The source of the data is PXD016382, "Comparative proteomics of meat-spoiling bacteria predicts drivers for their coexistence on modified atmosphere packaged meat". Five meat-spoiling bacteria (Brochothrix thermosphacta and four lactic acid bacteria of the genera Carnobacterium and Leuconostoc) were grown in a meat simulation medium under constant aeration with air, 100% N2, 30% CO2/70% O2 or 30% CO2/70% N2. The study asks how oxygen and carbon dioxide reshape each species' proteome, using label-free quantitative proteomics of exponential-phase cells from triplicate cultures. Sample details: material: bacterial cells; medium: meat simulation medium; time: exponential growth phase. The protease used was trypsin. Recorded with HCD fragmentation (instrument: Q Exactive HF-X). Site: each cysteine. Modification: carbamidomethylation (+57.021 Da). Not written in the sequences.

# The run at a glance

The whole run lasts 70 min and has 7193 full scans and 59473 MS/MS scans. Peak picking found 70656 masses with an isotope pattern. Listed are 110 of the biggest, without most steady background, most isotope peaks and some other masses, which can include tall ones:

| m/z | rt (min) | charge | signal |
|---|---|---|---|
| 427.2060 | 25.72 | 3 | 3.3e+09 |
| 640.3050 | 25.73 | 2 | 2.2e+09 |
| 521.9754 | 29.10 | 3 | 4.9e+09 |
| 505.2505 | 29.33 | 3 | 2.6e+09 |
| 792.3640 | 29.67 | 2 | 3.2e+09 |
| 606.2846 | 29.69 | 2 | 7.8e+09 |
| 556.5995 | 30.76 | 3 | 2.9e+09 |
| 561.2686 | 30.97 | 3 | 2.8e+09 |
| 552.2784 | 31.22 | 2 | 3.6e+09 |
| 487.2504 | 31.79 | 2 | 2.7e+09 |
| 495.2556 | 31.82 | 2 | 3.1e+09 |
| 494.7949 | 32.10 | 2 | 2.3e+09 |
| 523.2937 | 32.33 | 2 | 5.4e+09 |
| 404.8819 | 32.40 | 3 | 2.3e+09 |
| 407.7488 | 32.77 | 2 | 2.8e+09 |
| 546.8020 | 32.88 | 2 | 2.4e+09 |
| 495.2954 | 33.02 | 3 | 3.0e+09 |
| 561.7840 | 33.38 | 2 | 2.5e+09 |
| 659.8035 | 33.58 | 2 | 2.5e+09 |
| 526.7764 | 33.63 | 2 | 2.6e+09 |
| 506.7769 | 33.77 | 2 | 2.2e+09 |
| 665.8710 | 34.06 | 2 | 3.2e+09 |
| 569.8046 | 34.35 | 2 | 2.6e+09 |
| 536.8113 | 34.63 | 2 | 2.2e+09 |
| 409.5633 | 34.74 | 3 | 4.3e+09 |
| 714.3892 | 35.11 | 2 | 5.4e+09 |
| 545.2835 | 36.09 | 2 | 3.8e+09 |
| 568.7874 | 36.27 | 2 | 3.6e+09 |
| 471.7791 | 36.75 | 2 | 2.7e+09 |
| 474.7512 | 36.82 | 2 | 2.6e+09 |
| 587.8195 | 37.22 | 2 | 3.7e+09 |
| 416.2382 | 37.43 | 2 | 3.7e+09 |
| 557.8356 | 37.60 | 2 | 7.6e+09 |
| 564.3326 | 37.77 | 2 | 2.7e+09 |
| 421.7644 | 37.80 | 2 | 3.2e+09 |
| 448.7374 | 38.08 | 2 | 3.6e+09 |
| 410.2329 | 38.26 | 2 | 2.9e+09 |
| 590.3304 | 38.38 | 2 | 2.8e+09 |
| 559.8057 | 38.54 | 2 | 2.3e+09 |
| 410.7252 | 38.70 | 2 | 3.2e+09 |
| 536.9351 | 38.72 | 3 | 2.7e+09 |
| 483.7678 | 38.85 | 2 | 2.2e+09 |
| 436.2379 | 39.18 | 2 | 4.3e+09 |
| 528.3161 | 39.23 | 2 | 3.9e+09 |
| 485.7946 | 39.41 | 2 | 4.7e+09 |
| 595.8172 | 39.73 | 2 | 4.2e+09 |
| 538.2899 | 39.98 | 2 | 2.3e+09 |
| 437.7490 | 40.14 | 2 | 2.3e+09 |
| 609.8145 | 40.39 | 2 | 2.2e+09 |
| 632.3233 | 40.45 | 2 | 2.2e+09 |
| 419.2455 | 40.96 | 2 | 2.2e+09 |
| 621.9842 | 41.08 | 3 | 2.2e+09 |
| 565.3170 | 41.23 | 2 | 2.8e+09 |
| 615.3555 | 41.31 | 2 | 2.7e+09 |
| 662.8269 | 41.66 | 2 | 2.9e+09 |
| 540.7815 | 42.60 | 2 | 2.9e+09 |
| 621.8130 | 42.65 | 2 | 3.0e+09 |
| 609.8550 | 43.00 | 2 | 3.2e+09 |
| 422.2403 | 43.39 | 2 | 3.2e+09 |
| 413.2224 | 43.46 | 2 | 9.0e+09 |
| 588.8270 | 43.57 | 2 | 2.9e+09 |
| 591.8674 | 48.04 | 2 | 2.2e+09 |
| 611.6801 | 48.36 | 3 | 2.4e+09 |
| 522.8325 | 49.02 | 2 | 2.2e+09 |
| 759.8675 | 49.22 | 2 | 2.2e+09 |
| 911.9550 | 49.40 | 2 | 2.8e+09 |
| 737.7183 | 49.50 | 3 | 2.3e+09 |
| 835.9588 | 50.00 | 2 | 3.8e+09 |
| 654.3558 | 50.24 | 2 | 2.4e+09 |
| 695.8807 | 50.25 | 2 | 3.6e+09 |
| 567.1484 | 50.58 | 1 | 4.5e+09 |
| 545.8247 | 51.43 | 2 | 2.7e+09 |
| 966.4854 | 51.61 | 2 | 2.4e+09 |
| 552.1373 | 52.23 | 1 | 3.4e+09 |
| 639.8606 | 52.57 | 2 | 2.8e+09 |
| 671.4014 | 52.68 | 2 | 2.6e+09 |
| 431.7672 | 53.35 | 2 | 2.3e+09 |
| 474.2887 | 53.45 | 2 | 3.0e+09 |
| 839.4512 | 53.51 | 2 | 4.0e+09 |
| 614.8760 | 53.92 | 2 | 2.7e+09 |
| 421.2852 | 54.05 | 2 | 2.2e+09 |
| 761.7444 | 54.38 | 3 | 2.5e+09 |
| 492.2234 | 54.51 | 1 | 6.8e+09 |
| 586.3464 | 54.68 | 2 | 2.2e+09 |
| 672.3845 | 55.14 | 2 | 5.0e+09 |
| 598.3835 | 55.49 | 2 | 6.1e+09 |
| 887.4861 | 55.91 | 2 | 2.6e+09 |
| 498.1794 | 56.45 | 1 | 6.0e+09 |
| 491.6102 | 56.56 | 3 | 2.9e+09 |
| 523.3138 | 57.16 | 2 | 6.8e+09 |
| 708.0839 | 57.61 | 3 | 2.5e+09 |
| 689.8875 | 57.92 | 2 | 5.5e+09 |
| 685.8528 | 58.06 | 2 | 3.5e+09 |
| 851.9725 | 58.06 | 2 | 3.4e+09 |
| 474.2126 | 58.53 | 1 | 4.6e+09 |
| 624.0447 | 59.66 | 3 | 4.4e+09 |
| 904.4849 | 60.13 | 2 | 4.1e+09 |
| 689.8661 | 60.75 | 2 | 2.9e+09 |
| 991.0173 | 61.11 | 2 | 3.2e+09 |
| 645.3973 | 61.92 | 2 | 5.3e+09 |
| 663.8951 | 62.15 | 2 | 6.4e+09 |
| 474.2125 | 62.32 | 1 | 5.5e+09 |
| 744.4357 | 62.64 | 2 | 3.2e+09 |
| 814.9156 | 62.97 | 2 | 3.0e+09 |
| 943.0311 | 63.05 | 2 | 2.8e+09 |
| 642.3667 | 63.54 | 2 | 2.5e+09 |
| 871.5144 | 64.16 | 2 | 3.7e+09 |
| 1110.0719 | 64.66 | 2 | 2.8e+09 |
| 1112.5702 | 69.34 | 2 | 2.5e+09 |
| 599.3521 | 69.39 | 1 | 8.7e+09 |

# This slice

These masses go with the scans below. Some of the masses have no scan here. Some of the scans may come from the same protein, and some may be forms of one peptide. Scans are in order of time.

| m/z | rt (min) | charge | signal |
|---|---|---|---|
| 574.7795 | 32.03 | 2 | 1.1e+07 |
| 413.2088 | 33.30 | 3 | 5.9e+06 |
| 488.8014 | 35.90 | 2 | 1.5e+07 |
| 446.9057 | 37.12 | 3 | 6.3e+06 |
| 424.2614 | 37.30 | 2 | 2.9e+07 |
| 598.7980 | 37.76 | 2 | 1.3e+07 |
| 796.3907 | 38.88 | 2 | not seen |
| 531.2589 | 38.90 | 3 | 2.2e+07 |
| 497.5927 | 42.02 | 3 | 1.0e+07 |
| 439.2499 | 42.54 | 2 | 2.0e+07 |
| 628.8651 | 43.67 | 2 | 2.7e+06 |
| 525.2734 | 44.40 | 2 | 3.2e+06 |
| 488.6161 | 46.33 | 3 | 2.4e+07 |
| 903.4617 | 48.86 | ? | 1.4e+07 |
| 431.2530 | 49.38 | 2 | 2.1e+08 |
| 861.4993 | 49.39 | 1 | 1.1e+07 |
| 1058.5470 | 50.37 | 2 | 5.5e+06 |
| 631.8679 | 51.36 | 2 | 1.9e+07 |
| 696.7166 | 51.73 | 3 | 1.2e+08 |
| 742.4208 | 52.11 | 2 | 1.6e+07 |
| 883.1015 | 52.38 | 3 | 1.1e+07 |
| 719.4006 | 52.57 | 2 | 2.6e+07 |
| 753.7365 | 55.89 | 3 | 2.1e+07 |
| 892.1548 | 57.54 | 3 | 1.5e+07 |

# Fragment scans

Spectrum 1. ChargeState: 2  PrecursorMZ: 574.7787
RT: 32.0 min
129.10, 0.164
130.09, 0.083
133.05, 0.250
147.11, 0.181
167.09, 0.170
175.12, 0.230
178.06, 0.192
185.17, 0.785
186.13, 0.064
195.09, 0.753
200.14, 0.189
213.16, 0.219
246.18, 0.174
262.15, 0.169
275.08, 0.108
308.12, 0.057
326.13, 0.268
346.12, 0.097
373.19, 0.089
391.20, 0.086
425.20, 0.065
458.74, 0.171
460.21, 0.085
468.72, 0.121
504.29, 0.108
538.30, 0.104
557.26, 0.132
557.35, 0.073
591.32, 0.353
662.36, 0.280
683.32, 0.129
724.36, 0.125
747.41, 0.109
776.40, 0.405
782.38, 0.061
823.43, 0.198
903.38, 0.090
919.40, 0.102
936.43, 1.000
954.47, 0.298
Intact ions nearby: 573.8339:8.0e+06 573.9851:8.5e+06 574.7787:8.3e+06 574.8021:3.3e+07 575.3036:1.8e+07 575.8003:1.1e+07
Assignment: GHMVADYEVK (90%)
Protein: Spermidine/putrescine import ATP-binding protein PotA (potA, A0A2R8A302)
Annotation:
195.09  b2
954.47  y8
326.13  b3
823.43  y7
147.11  y1
246.18  y2
167.09  a2
129.10  y1-H2O
724.36  y6
538.30  y4
903.38  b8
130.09  y1-NH3
425.20  b4
308.12  b3-H2O
Probably co-isolated: VICNASLESR [z=2] - y1 175.12, b2 213.16, y2 262.15, b3 373.19, y3 391.20, y4 504.29, y5 591.32, y6 662.36, y7 776.40, y8 936.43

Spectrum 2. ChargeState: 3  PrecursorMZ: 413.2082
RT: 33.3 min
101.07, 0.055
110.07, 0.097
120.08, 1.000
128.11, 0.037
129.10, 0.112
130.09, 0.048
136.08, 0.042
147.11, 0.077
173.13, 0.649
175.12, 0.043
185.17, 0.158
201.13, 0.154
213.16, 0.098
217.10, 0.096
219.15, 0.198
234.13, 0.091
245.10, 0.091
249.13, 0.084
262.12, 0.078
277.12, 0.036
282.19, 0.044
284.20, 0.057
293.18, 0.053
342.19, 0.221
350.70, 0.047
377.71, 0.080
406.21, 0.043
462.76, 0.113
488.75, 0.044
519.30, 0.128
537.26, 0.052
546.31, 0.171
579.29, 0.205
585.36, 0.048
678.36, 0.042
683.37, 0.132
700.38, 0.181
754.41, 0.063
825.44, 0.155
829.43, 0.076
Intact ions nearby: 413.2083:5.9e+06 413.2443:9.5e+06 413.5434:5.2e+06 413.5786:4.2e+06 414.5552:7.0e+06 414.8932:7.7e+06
Assignment: QYDEDEPVLK isolated at M+2 (35%)
Protein: Spermidine/putrescine import ATP-binding protein PotA (potA, A0A2R8A302), if the peptide is right
Annotation:
342.19  y6-NH3++
700.38  y6
683.37  y6-NH3
147.11  y1
829.43  y7
101.07  a1
293.18  y5++
585.36  y5
130.09  y1-NH3
350.70  y6++
406.21  y7-H2O++
136.08  imm. Y

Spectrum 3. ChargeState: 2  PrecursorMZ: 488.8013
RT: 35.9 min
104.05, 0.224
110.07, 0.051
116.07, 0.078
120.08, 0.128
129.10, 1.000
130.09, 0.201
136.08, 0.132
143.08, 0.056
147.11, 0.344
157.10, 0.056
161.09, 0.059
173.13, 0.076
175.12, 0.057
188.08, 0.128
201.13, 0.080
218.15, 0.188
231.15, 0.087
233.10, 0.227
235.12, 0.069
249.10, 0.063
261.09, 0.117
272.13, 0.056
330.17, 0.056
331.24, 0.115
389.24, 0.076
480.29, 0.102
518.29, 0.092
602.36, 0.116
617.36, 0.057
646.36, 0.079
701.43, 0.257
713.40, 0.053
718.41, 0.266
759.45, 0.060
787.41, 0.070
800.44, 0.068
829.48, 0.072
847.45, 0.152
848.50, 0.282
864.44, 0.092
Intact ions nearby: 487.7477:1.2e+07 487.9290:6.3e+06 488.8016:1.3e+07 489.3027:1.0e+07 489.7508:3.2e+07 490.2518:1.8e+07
Assignment: KFVN(deam)GVLAK (95%)
Protein: Transcription antitermination protein NusB (nusB, A0A2R8A1N0)
Annotation:
129.10  y1-H2O
147.11  y1
848.50  y8
701.43  y7
130.09  y1-NH3
218.15  y2
120.08  imm. F
602.36  y6
331.24  y3
480.29  p-NH3++
201.13  y2-NH3
646.36  b6
759.45  b7
272.13  int. VN(deam)G

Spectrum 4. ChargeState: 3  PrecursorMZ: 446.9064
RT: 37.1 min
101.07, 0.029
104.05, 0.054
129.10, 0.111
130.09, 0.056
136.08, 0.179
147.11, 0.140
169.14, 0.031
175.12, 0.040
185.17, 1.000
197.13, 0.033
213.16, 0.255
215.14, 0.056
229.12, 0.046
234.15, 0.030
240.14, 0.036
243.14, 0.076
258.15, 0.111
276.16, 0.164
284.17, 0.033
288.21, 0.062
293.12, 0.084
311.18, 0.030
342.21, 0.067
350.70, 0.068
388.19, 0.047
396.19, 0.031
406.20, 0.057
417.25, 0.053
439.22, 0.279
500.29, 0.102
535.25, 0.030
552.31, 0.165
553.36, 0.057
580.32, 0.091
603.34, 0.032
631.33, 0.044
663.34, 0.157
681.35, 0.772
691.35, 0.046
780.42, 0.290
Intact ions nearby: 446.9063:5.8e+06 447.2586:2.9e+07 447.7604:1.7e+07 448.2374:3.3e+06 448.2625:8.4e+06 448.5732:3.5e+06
Assignment: LRTEMQYELR (90%)
Protein: Spermidine/putrescine import ATP-binding protein PotA (potA, A0A2R8A302)
Annotation:
136.08  imm. Y
500.29  b4
580.32  y4
288.21  y2
104.05  imm. M
417.25  y3
691.35  y5-NH3
631.33  b5
175.12  y1
101.07  imm. Q
Probably co-isolated: LVEIYEK [z=2] - y1 147.11, b2 213.16, y2 276.16, b3 342.21, y3 439.22, y4 552.31, y5 681.35, y6 780.42

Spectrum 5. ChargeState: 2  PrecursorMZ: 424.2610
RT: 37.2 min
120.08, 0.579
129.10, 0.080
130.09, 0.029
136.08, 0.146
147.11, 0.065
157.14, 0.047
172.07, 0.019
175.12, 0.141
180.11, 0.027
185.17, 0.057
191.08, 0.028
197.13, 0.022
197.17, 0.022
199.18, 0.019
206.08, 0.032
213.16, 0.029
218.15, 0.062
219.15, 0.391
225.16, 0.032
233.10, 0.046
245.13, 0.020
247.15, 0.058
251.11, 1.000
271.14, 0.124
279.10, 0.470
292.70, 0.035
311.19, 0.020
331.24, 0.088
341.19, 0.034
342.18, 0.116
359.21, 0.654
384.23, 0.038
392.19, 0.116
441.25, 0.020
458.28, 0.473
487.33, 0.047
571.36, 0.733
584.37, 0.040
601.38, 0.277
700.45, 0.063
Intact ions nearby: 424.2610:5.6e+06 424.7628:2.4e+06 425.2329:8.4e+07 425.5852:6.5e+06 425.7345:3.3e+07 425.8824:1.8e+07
Against scan 3, this peptide measures about 129.08 Da lighter. Recurring here: scan 3's y1, y2 and y3.
Assignment: FVNGVLAK (99%)
Protein: Transcription antitermination protein NusB (nusB, A0A2R8A1N0)
Annotation:
120.08  imm. F
219.15  a2
601.38  y6
271.14  int. VNG
331.24  y3
129.10  y1-H2O
147.11  y1
700.45  y7
218.15  y2
247.15  b2
487.33  y5
384.23  int. NGVL
130.09  y1-NH3
Probably co-isolated: DYLVPSR [z=2] - y1 175.12, b2 279.10, y3 359.21, b3 392.19, y4 458.28, y5 571.36

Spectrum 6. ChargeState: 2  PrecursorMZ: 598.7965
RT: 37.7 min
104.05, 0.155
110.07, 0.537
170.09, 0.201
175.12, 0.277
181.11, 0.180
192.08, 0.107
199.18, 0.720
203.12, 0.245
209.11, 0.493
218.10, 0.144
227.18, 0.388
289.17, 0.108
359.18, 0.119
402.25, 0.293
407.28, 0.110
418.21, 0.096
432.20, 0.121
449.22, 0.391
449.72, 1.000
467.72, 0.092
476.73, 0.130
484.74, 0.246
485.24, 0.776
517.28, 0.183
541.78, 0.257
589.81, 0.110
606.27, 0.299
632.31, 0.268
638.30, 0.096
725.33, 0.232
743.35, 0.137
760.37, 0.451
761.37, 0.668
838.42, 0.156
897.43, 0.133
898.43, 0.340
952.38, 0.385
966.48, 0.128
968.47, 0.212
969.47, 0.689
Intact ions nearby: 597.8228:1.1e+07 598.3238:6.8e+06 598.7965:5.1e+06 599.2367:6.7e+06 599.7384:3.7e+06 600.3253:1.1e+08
Assignment: MVQLSGYENR (99%)
Protein: Spermidine/putrescine import ATP-binding protein PotA (potA, A0A2R8A302)
Annotation:
761.37  b7-H2O
175.12  y1
203.12  a2
725.33  y6
838.42  y7
104.05  imm. M
966.48  y8
359.18  b3
289.17  y2
418.21  y3
638.30  y5

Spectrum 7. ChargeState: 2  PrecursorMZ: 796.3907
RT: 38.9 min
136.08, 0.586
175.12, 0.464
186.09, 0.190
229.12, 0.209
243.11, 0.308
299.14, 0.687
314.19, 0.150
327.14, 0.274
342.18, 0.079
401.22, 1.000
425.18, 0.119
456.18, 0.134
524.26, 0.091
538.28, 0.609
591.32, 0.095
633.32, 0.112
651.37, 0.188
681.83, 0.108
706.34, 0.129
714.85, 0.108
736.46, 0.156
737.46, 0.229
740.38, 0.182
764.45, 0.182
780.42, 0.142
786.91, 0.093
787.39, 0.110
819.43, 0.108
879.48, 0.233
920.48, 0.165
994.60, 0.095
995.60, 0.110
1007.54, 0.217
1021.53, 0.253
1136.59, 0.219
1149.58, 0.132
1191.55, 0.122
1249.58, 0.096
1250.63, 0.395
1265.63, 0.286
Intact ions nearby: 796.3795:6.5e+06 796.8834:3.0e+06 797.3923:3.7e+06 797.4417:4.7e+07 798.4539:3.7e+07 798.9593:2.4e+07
Assignment: YYEEQDLIHPER (90%)
Protein: MerR family transcriptional regulator (CKN69_07910, A0A2R7ZZG1)
Annotation:
401.22  y3
299.14  a2
538.28  y4
136.08  imm. Y
175.12  y1
1265.63  y10
327.14  b2
879.48  y7
1136.59  y9
1007.54  y8
229.12  int. DL
651.37  y5
764.45  y6
456.18  b3
706.34  y11-NH3++
1191.55  b9
633.32  y10++
714.85  y11++
Probably co-isolated: GQGVTQTTLDTTVDR [z=2] - b2 186.09, b3 243.11, y5 591.32, y7 819.43, y8 920.48, y9 1021.53, y11 1250.63

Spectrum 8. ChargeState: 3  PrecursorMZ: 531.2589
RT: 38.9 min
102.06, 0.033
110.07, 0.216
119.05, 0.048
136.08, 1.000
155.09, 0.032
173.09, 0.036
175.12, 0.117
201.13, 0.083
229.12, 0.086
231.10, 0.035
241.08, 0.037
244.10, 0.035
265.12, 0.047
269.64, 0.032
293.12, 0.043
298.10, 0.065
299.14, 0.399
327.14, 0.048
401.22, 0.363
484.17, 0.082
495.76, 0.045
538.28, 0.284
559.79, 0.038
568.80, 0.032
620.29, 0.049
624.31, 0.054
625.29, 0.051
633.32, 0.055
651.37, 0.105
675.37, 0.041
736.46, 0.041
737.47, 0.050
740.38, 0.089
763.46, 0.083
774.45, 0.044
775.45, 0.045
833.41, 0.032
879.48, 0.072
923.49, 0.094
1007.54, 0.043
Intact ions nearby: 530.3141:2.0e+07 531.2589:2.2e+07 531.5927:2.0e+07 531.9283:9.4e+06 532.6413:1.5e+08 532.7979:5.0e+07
The same neutral mass as scan 7, in a different charge state and at about the same time. Shared peaks include scan 7's b2, y1, y3, y4, y5, y7, y8 and y10++.
Assignment: YYEEQDLIHPER (99%)
Protein: MerR family transcriptional regulator (CKN69_07910, A0A2R7ZZG1)
Annotation:
136.08  imm. Y
299.14  a2
401.22  y3
538.28  y4
110.07  imm. H
175.12  y1
651.37  y5
229.12  int. DL
201.13  int. DL-CO
879.48  y7
633.32  y10++
624.31  y10-H2O++
327.14  b2
265.12  int. YE-CO
495.76  y8-NH3++
293.12  int. YE
1007.54  y8
559.79  y9-H2O++
244.10  int. QD
102.06  imm. E
568.80  y9++
269.64  y4++

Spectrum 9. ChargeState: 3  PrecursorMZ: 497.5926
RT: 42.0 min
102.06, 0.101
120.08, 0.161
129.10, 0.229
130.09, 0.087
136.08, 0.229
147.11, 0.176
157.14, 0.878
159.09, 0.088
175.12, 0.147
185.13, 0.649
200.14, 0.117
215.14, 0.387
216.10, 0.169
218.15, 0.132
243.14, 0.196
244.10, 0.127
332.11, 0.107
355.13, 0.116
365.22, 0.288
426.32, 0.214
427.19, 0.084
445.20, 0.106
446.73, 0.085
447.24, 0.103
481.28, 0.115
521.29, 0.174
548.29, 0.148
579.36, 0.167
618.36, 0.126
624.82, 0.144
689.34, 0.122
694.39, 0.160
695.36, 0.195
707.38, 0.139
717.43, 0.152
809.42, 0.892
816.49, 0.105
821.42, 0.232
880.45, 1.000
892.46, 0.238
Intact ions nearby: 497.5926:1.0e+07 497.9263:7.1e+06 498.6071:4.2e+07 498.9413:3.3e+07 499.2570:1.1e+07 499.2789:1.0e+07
Assignment: IEENLANWSMKR (99%)
Protein: Transcription antitermination protein NusB (nusB, A0A2R8A1N0)
Annotation:
215.14  a2
892.46  y7
821.42  y6
243.14  b2
521.29  y4
175.12  y1
624.82  y10++
707.38  y5
689.34  y11++
102.06  imm. E
159.09  imm. W
446.73  y7++

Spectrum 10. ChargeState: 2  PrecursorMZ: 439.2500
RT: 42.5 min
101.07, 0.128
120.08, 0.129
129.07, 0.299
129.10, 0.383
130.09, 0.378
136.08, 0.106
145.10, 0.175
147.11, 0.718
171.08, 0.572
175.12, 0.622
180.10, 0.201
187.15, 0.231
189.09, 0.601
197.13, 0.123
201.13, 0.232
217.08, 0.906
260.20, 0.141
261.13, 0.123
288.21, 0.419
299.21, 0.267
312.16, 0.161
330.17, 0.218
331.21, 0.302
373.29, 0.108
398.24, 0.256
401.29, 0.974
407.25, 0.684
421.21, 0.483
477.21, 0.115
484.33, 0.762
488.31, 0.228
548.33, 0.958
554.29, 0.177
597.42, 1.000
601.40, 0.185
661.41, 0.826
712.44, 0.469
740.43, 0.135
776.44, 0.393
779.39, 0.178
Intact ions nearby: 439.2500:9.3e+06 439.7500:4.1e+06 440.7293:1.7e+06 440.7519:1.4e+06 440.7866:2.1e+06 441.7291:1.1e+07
Assignment: TDLM(ox)ILR (99%)
Protein: Transcription antitermination protein NusB (nusB, A0A2R8A1N0)
Annotation:
597.42  y5-CH4SO
401.29  y3
548.33  y4
217.08  b2
661.41  y5
484.33  y4-CH4SO
175.12  y1
189.09  a2
712.44  y6-CH4SO
288.21  y2
776.44  y6
331.21  y5++
299.21  y5-CH4SO++
330.17  b3
312.16  b3-H2O
261.13  int. LM(ox)
477.21  b4

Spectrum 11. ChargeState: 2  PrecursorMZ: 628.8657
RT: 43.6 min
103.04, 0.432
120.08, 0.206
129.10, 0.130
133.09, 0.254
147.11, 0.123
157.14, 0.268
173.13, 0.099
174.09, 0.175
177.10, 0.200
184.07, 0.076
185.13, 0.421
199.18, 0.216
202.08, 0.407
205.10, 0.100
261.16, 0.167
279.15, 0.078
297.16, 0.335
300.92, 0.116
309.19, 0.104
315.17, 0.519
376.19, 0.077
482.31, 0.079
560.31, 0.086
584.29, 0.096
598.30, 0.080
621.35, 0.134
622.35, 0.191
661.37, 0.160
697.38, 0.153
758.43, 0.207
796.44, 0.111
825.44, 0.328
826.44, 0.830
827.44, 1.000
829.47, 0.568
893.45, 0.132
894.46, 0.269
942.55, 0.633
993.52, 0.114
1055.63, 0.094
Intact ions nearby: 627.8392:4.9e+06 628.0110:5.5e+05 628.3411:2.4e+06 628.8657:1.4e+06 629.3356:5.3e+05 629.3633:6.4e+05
Assignment: NSIIAFEHVVK (99%)
Protein: Spermidine/putrescine import ATP-binding protein PotA (potA, A0A2R8A302)
Annotation:
942.55  y8
829.47  y7
315.17  b3
202.08  b2
297.16  b3-H2O
894.46  b8-H2O
758.43  y6
120.08  imm. F
174.09  a2
129.10  y1-H2O
147.11  y1
993.52  b9-H2O
1055.63  y9
482.31  y4
184.07  b2-H2O

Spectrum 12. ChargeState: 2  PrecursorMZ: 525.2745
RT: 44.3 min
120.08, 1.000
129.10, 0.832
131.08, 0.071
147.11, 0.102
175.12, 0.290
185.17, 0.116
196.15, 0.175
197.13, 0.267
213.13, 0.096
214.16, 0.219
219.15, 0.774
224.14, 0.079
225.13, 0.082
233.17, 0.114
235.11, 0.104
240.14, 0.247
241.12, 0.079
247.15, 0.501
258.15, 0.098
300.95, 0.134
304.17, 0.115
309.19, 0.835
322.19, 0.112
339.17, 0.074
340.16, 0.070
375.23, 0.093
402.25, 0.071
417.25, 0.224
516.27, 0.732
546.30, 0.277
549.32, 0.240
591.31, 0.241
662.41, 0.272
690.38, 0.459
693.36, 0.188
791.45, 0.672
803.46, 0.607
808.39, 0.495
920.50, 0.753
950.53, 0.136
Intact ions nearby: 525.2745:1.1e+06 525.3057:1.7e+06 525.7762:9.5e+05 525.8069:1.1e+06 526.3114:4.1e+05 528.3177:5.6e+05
Assignment: QIDFEIER (99%)
Protein: Spermidine/putrescine import ATP-binding protein PotA (potA, A0A2R8A302)
Annotation:
120.08  imm. F
516.27  p-H2O++
808.39  y6
175.12  y1
546.30  y4
417.25  y3
214.16  a2
693.36  y5
304.17  y2
225.13  b2-NH3
224.14  b2-H2O
339.17  b3-H2O
340.16  b3-NH3
Probably co-isolated: VFIVTDVEK [z=2] - y1 147.11, b2 247.15, y3 375.23, y5 591.31, y6 690.38, y7 803.46, y8 950.53

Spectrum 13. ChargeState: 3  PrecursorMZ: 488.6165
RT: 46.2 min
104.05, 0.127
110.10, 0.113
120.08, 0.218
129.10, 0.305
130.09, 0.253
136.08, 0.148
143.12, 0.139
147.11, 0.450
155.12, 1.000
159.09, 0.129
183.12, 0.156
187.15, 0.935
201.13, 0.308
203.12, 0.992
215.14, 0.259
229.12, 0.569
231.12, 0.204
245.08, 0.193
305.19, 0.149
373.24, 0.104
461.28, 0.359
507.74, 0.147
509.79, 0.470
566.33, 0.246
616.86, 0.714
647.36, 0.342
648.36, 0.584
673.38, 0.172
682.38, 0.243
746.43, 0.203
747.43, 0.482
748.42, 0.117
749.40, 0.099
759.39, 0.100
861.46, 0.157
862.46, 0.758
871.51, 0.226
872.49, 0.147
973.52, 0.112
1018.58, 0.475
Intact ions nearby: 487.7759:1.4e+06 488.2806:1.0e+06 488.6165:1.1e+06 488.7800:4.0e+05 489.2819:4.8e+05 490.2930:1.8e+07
Assignment: no reliable match

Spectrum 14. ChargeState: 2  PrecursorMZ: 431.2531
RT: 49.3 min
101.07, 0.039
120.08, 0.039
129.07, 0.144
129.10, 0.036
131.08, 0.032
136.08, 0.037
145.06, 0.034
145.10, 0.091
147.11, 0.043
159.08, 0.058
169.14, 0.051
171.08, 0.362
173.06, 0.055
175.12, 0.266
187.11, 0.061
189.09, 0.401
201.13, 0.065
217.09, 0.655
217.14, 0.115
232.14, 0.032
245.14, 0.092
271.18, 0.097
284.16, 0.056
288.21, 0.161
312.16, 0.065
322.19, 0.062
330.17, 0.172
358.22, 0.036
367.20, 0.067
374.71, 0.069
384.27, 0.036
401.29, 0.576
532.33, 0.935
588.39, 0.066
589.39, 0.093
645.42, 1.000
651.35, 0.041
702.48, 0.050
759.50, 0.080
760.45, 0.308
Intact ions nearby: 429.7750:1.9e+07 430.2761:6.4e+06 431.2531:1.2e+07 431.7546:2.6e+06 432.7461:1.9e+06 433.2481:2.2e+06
Compared with scan 10, the neutral mass is about 15.99 Da lighter. The peaks in common include scan 10's b2, b3, y1, y2 and y3. Moved by the same mass: scan 10's y4 to 532.33, y5 to 645.42, y6 to 760.45.
Assignment: TDLMILR (99%)
Protein: Transcription antitermination protein NusB (nusB, A0A2R8A1N0)
Annotation:
645.42  y5
532.33  y4
217.09  b2
401.29  y3
189.09  a2
760.45  y6
175.12  y1
330.17  b3
288.21  y2
217.14  int. LM-CO
271.18  y2-NH3
245.14  int. LM
312.16  b3-H2O
384.27  y3-NH3
358.22  int. LMI

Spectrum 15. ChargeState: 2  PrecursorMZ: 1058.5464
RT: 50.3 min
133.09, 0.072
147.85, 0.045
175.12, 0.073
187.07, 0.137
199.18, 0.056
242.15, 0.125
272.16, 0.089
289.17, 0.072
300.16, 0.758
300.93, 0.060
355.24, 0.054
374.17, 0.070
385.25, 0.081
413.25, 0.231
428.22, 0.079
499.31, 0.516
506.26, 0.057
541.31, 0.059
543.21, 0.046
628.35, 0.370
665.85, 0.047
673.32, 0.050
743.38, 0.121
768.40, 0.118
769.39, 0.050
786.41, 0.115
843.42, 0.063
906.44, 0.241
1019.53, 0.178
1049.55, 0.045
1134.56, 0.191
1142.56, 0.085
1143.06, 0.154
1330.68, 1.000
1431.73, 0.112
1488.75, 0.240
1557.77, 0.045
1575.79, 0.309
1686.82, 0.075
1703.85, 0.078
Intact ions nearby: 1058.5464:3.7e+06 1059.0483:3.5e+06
Assignment: GEIIQSGTPVDIYDEPINR (99%)
Protein: Spermidine/putrescine import ATP-binding protein PotA (potA, A0A2R8A302)
Annotation:
1330.68  y11
300.16  b3
499.31  y4
628.35  y5
1575.79  y14
906.44  y7
1488.75  y13
413.25  b4
1134.56  y9
1019.53  y8
187.07  b2
242.15  int. IQ
743.38  y6
768.40  b8-H2O
786.41  b8
1431.73  y12
272.16  a3
385.25  a4
1703.85  y15
1686.82  y15-NH3
175.12  y1
289.17  y2
374.17  int. QSGT
843.42  y15-H2O++
541.31  b5
355.24  int. IIQ
769.39  b8-NH3
665.85  y11++
1557.77  y14-H2O

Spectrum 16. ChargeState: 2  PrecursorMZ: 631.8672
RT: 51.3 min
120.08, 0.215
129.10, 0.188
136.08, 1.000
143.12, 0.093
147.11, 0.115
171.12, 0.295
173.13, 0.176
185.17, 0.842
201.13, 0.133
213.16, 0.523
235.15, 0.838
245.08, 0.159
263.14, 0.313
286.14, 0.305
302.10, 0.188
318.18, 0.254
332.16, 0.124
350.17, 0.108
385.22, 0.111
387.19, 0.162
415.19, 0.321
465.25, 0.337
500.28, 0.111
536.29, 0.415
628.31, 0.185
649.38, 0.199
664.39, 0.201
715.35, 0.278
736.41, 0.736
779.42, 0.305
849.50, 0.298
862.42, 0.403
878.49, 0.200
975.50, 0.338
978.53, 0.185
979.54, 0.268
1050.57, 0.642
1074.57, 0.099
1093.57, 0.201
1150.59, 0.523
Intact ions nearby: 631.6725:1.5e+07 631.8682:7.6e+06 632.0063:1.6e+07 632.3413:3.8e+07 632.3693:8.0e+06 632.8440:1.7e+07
Assignment: LVATVDTQLFR (99%)
Protein: Spermidine/putrescine import ATP-binding protein PotA (potA, A0A2R8A302)
Annotation:
185.17  a2
1050.57  y9
213.16  b2
779.42  y6
979.54  y8
120.08  imm. F
664.39  y5
878.49  y7
387.19  int. ATVD

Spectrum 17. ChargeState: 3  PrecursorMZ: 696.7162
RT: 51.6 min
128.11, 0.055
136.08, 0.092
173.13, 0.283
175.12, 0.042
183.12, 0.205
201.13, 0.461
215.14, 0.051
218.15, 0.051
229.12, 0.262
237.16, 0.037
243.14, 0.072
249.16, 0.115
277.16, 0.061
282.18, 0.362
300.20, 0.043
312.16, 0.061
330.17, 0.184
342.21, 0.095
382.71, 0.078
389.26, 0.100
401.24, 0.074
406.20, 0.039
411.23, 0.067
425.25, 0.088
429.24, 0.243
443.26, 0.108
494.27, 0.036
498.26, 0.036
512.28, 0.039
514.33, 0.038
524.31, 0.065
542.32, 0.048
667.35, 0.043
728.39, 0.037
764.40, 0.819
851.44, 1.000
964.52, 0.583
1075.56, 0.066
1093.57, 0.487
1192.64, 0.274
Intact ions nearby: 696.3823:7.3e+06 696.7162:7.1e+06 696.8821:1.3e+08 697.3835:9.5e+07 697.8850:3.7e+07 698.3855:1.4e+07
Assignment: unidentified

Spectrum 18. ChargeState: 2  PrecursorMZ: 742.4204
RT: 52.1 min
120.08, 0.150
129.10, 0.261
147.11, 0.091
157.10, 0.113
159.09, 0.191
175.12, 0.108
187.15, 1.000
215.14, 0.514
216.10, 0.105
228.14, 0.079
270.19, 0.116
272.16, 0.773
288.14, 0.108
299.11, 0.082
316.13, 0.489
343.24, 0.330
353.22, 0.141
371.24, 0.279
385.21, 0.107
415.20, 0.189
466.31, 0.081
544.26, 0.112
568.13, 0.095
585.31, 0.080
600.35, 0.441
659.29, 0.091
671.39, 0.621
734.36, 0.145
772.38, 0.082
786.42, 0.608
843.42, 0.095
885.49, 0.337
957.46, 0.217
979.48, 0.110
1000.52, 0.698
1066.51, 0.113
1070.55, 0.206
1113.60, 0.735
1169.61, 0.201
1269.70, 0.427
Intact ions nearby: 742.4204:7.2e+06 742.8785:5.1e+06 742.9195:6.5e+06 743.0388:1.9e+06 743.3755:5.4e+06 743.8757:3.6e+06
Assignment: TIGVLDVDAPITNR (99%)
Protein: Histidine kinase (CKN69_11935, A0A2R8A186)
Annotation:
187.15  a2
272.16  b3
1113.60  y10
1000.52  y9
671.39  y6
786.42  y7
215.14  b2
600.35  y5
1269.70  y12
885.49  y8
343.24  a4
371.24  b4
129.10  int. GV-CO
353.22  b4-H2O
270.19  int. IGV
157.10  int. GV
175.12  y1
466.31  b5-H2O

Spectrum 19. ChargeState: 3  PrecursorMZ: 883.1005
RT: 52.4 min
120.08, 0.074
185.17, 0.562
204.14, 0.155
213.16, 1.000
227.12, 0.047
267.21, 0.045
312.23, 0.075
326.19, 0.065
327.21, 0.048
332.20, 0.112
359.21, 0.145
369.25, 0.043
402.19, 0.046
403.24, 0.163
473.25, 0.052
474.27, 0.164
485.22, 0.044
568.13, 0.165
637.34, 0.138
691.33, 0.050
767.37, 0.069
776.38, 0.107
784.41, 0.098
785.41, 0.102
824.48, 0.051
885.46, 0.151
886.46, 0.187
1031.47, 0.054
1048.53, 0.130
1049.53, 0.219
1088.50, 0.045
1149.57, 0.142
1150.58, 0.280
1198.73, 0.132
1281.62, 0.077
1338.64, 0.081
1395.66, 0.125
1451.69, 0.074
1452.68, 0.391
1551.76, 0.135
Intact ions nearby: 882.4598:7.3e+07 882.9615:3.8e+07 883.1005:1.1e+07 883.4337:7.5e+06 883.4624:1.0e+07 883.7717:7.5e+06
Assignment: ILHAEFLSVSGFSGNGPDQSMNPSR (60%)
Protein: MerR family transcriptional regulator (CKN69_07910, A0A2R7ZZG1), if the peptide is right
Annotation:
359.21  y3
120.08  imm. F
1031.47  y9
473.25  y4
824.48  b7
691.33  y6
1088.50  y10
Probably co-isolated: VLVGGGMTYTFYAAQGK [z=2] - y2 204.14, b2 213.16, b3 312.23, y3 332.20, b4 369.25, y4 403.24, y5 474.27, y6 637.34, y7 784.41, y8 885.46, y9 1048.53, y10 1149.57, y14 1451.69

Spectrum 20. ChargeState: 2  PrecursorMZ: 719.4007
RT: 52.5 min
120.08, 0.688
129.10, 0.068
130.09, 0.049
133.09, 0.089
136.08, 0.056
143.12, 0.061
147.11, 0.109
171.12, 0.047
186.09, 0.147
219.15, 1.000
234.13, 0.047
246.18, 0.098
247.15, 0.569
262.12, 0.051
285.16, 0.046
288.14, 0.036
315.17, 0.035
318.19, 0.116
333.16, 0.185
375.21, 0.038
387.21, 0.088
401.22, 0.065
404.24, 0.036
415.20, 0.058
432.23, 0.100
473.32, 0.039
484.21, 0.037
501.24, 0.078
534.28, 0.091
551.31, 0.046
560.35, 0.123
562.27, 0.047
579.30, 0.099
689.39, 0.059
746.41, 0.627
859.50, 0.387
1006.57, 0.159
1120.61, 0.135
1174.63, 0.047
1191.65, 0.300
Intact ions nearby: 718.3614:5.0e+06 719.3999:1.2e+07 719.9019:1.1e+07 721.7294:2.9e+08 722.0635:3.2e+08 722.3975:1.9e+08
Assignment: FVANFIGESNIVK (99%)
Protein: Spermidine/putrescine import ATP-binding protein PotA (potA, A0A2R8A302)
Annotation:
219.15  a2
120.08  imm. F
746.41  y7
247.15  b2
859.50  y8
1191.65  y11
333.16  int. ANF
1006.57  y9
186.09  int. AN
1120.61  y10
560.35  y5
318.19  b3
147.11  y1
432.23  b4
579.30  b5
246.18  y2
129.10  y1-H2O
143.12  int. VA-CO
689.39  y6
415.20  b4-NH3
262.12  int. NF
130.09  y1-NH3
562.27  b5-NH3
234.13  int. NF-CO
1174.63  y11-NH3
171.12  int. VA
551.31  a5
285.16  int. VAN
473.32  y4
375.21  int. NFI
404.24  a4
315.17  int. SNI

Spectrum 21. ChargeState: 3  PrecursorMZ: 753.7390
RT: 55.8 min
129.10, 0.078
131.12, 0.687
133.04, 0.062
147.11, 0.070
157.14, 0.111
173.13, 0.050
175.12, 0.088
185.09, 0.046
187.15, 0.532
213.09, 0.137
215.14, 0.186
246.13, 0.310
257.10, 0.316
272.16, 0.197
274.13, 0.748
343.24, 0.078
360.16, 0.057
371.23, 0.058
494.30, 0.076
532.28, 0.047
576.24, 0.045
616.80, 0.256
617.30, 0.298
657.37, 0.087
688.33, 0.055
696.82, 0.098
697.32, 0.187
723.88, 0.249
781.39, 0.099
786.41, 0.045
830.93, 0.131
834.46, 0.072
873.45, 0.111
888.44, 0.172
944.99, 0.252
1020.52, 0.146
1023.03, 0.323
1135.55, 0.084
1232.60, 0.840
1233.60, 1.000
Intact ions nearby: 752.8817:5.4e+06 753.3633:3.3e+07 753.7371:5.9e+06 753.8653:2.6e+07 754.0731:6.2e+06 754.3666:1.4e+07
Compared with scan 18, the neutral mass is about 775.37 Da heavier. Recurring here: that scan's b2, b3, b4 and y1.
Assignment: TIGVLDVDAPITNRFDEIDR (90%)
Protein: Histidine kinase (CKN69_11935, A0A2R8A186)
Annotation:
187.15  a2
1023.03  y18++
944.99  y16++
723.88  y12++
272.16  b3
215.14  b2
888.44  y15++
830.93  y14++
781.39  y13++
175.12  y1
343.24  a4
371.23  b4
532.28  y4
Probably co-isolated: ICPDFSEYSFLK [z=2] - y1 147.11, b2 274.13, y4 494.30, y5 657.37, y6 786.41, y7 873.45, y8 1020.52, y9 1135.55, y10 1232.60

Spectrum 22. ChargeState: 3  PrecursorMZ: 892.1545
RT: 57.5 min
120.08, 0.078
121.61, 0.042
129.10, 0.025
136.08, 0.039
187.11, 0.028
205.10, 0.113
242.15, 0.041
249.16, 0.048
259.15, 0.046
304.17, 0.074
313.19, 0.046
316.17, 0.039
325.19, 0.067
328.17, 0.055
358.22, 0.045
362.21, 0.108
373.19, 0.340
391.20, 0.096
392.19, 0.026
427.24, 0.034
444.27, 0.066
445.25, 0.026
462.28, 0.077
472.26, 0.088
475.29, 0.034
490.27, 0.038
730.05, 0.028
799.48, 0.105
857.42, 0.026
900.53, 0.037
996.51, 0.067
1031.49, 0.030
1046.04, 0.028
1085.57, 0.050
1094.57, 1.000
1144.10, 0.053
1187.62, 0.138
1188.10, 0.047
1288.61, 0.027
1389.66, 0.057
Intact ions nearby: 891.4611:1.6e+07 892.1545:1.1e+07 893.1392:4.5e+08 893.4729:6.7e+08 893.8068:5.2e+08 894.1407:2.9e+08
Assignment: unassigned

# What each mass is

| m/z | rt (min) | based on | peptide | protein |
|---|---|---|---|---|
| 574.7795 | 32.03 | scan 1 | GHMVADYEVK | potA |
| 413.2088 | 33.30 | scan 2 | QYDEDEPVLK isolated at M+2 (only a guess) | potA, if the peptide is right |
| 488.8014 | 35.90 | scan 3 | KFVN(deam)GVLAK | nusB |
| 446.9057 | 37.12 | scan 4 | LRTEMQYELR | potA |
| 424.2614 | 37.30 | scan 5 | FVNGVLAK | nusB |
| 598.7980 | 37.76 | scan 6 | MVQLSGYENR | potA |
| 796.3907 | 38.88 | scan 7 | YYEEQDLIHPER | MerR family transcriptional regulator (A0A2R7ZZG1) |
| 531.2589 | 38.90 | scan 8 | YYEEQDLIHPER | MerR family transcriptional regulator (A0A2R7ZZG1) |
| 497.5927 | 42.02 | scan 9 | IEENLANWSMKR | nusB |
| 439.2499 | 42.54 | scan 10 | TDLM(ox)ILR | nusB |
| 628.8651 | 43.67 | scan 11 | NSIIAFEHVVK | potA |
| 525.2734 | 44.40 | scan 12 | QIDFEIER | potA |
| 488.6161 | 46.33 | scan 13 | unknown | - |
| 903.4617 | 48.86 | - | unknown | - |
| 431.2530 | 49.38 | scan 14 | TDLMILR | nusB |
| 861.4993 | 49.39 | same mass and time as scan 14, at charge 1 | TDLMILR | nusB |
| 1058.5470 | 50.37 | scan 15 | GEIIQSGTPVDIYDEPINR | potA |
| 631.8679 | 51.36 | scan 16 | LVATVDTQLFR | potA |
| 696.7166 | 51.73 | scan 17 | unknown | - |
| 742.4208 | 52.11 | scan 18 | TIGVLDVDAPITNR | Histidine kinase (A0A2R8A186) |
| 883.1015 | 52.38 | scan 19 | ILHAEFLSVSGFSGNGPDQSMNPSR (uncertain) | MerR family transcriptional regulator (A0A2R7ZZG1), if the peptide is right |
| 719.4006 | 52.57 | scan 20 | FVANFIGESNIVK | potA |
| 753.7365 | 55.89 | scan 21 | TIGVLDVDAPITNRFDEIDR | Histidine kinase (A0A2R8A186) |
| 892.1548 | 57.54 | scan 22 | unknown | - |

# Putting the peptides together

- Scans 1, 4, 6, 11, 12, 15, 16 and 20: 8 peptides of Spermidine/putrescine import ATP-binding protein PotA (potA, A0A2R8A302). These scans cover residues 4-14, 25-32, 124-133, 172-181, 214-255 and 293-303 of its 364 residues. Scan 2 may belong here too.
- Scans 3, 5, 9, 10 and 14: 4 peptides of Transcription antitermination protein NusB (nusB, A0A2R8A1N0). These scans cover residues 72-83, 87-93 and 128-136 of its 143 residues.
- Scans 18 and 21: 2 peptides of Histidine kinase (CKN69_11935, A0A2R8A186). These scans cover residues 120-139 of its 155 residues.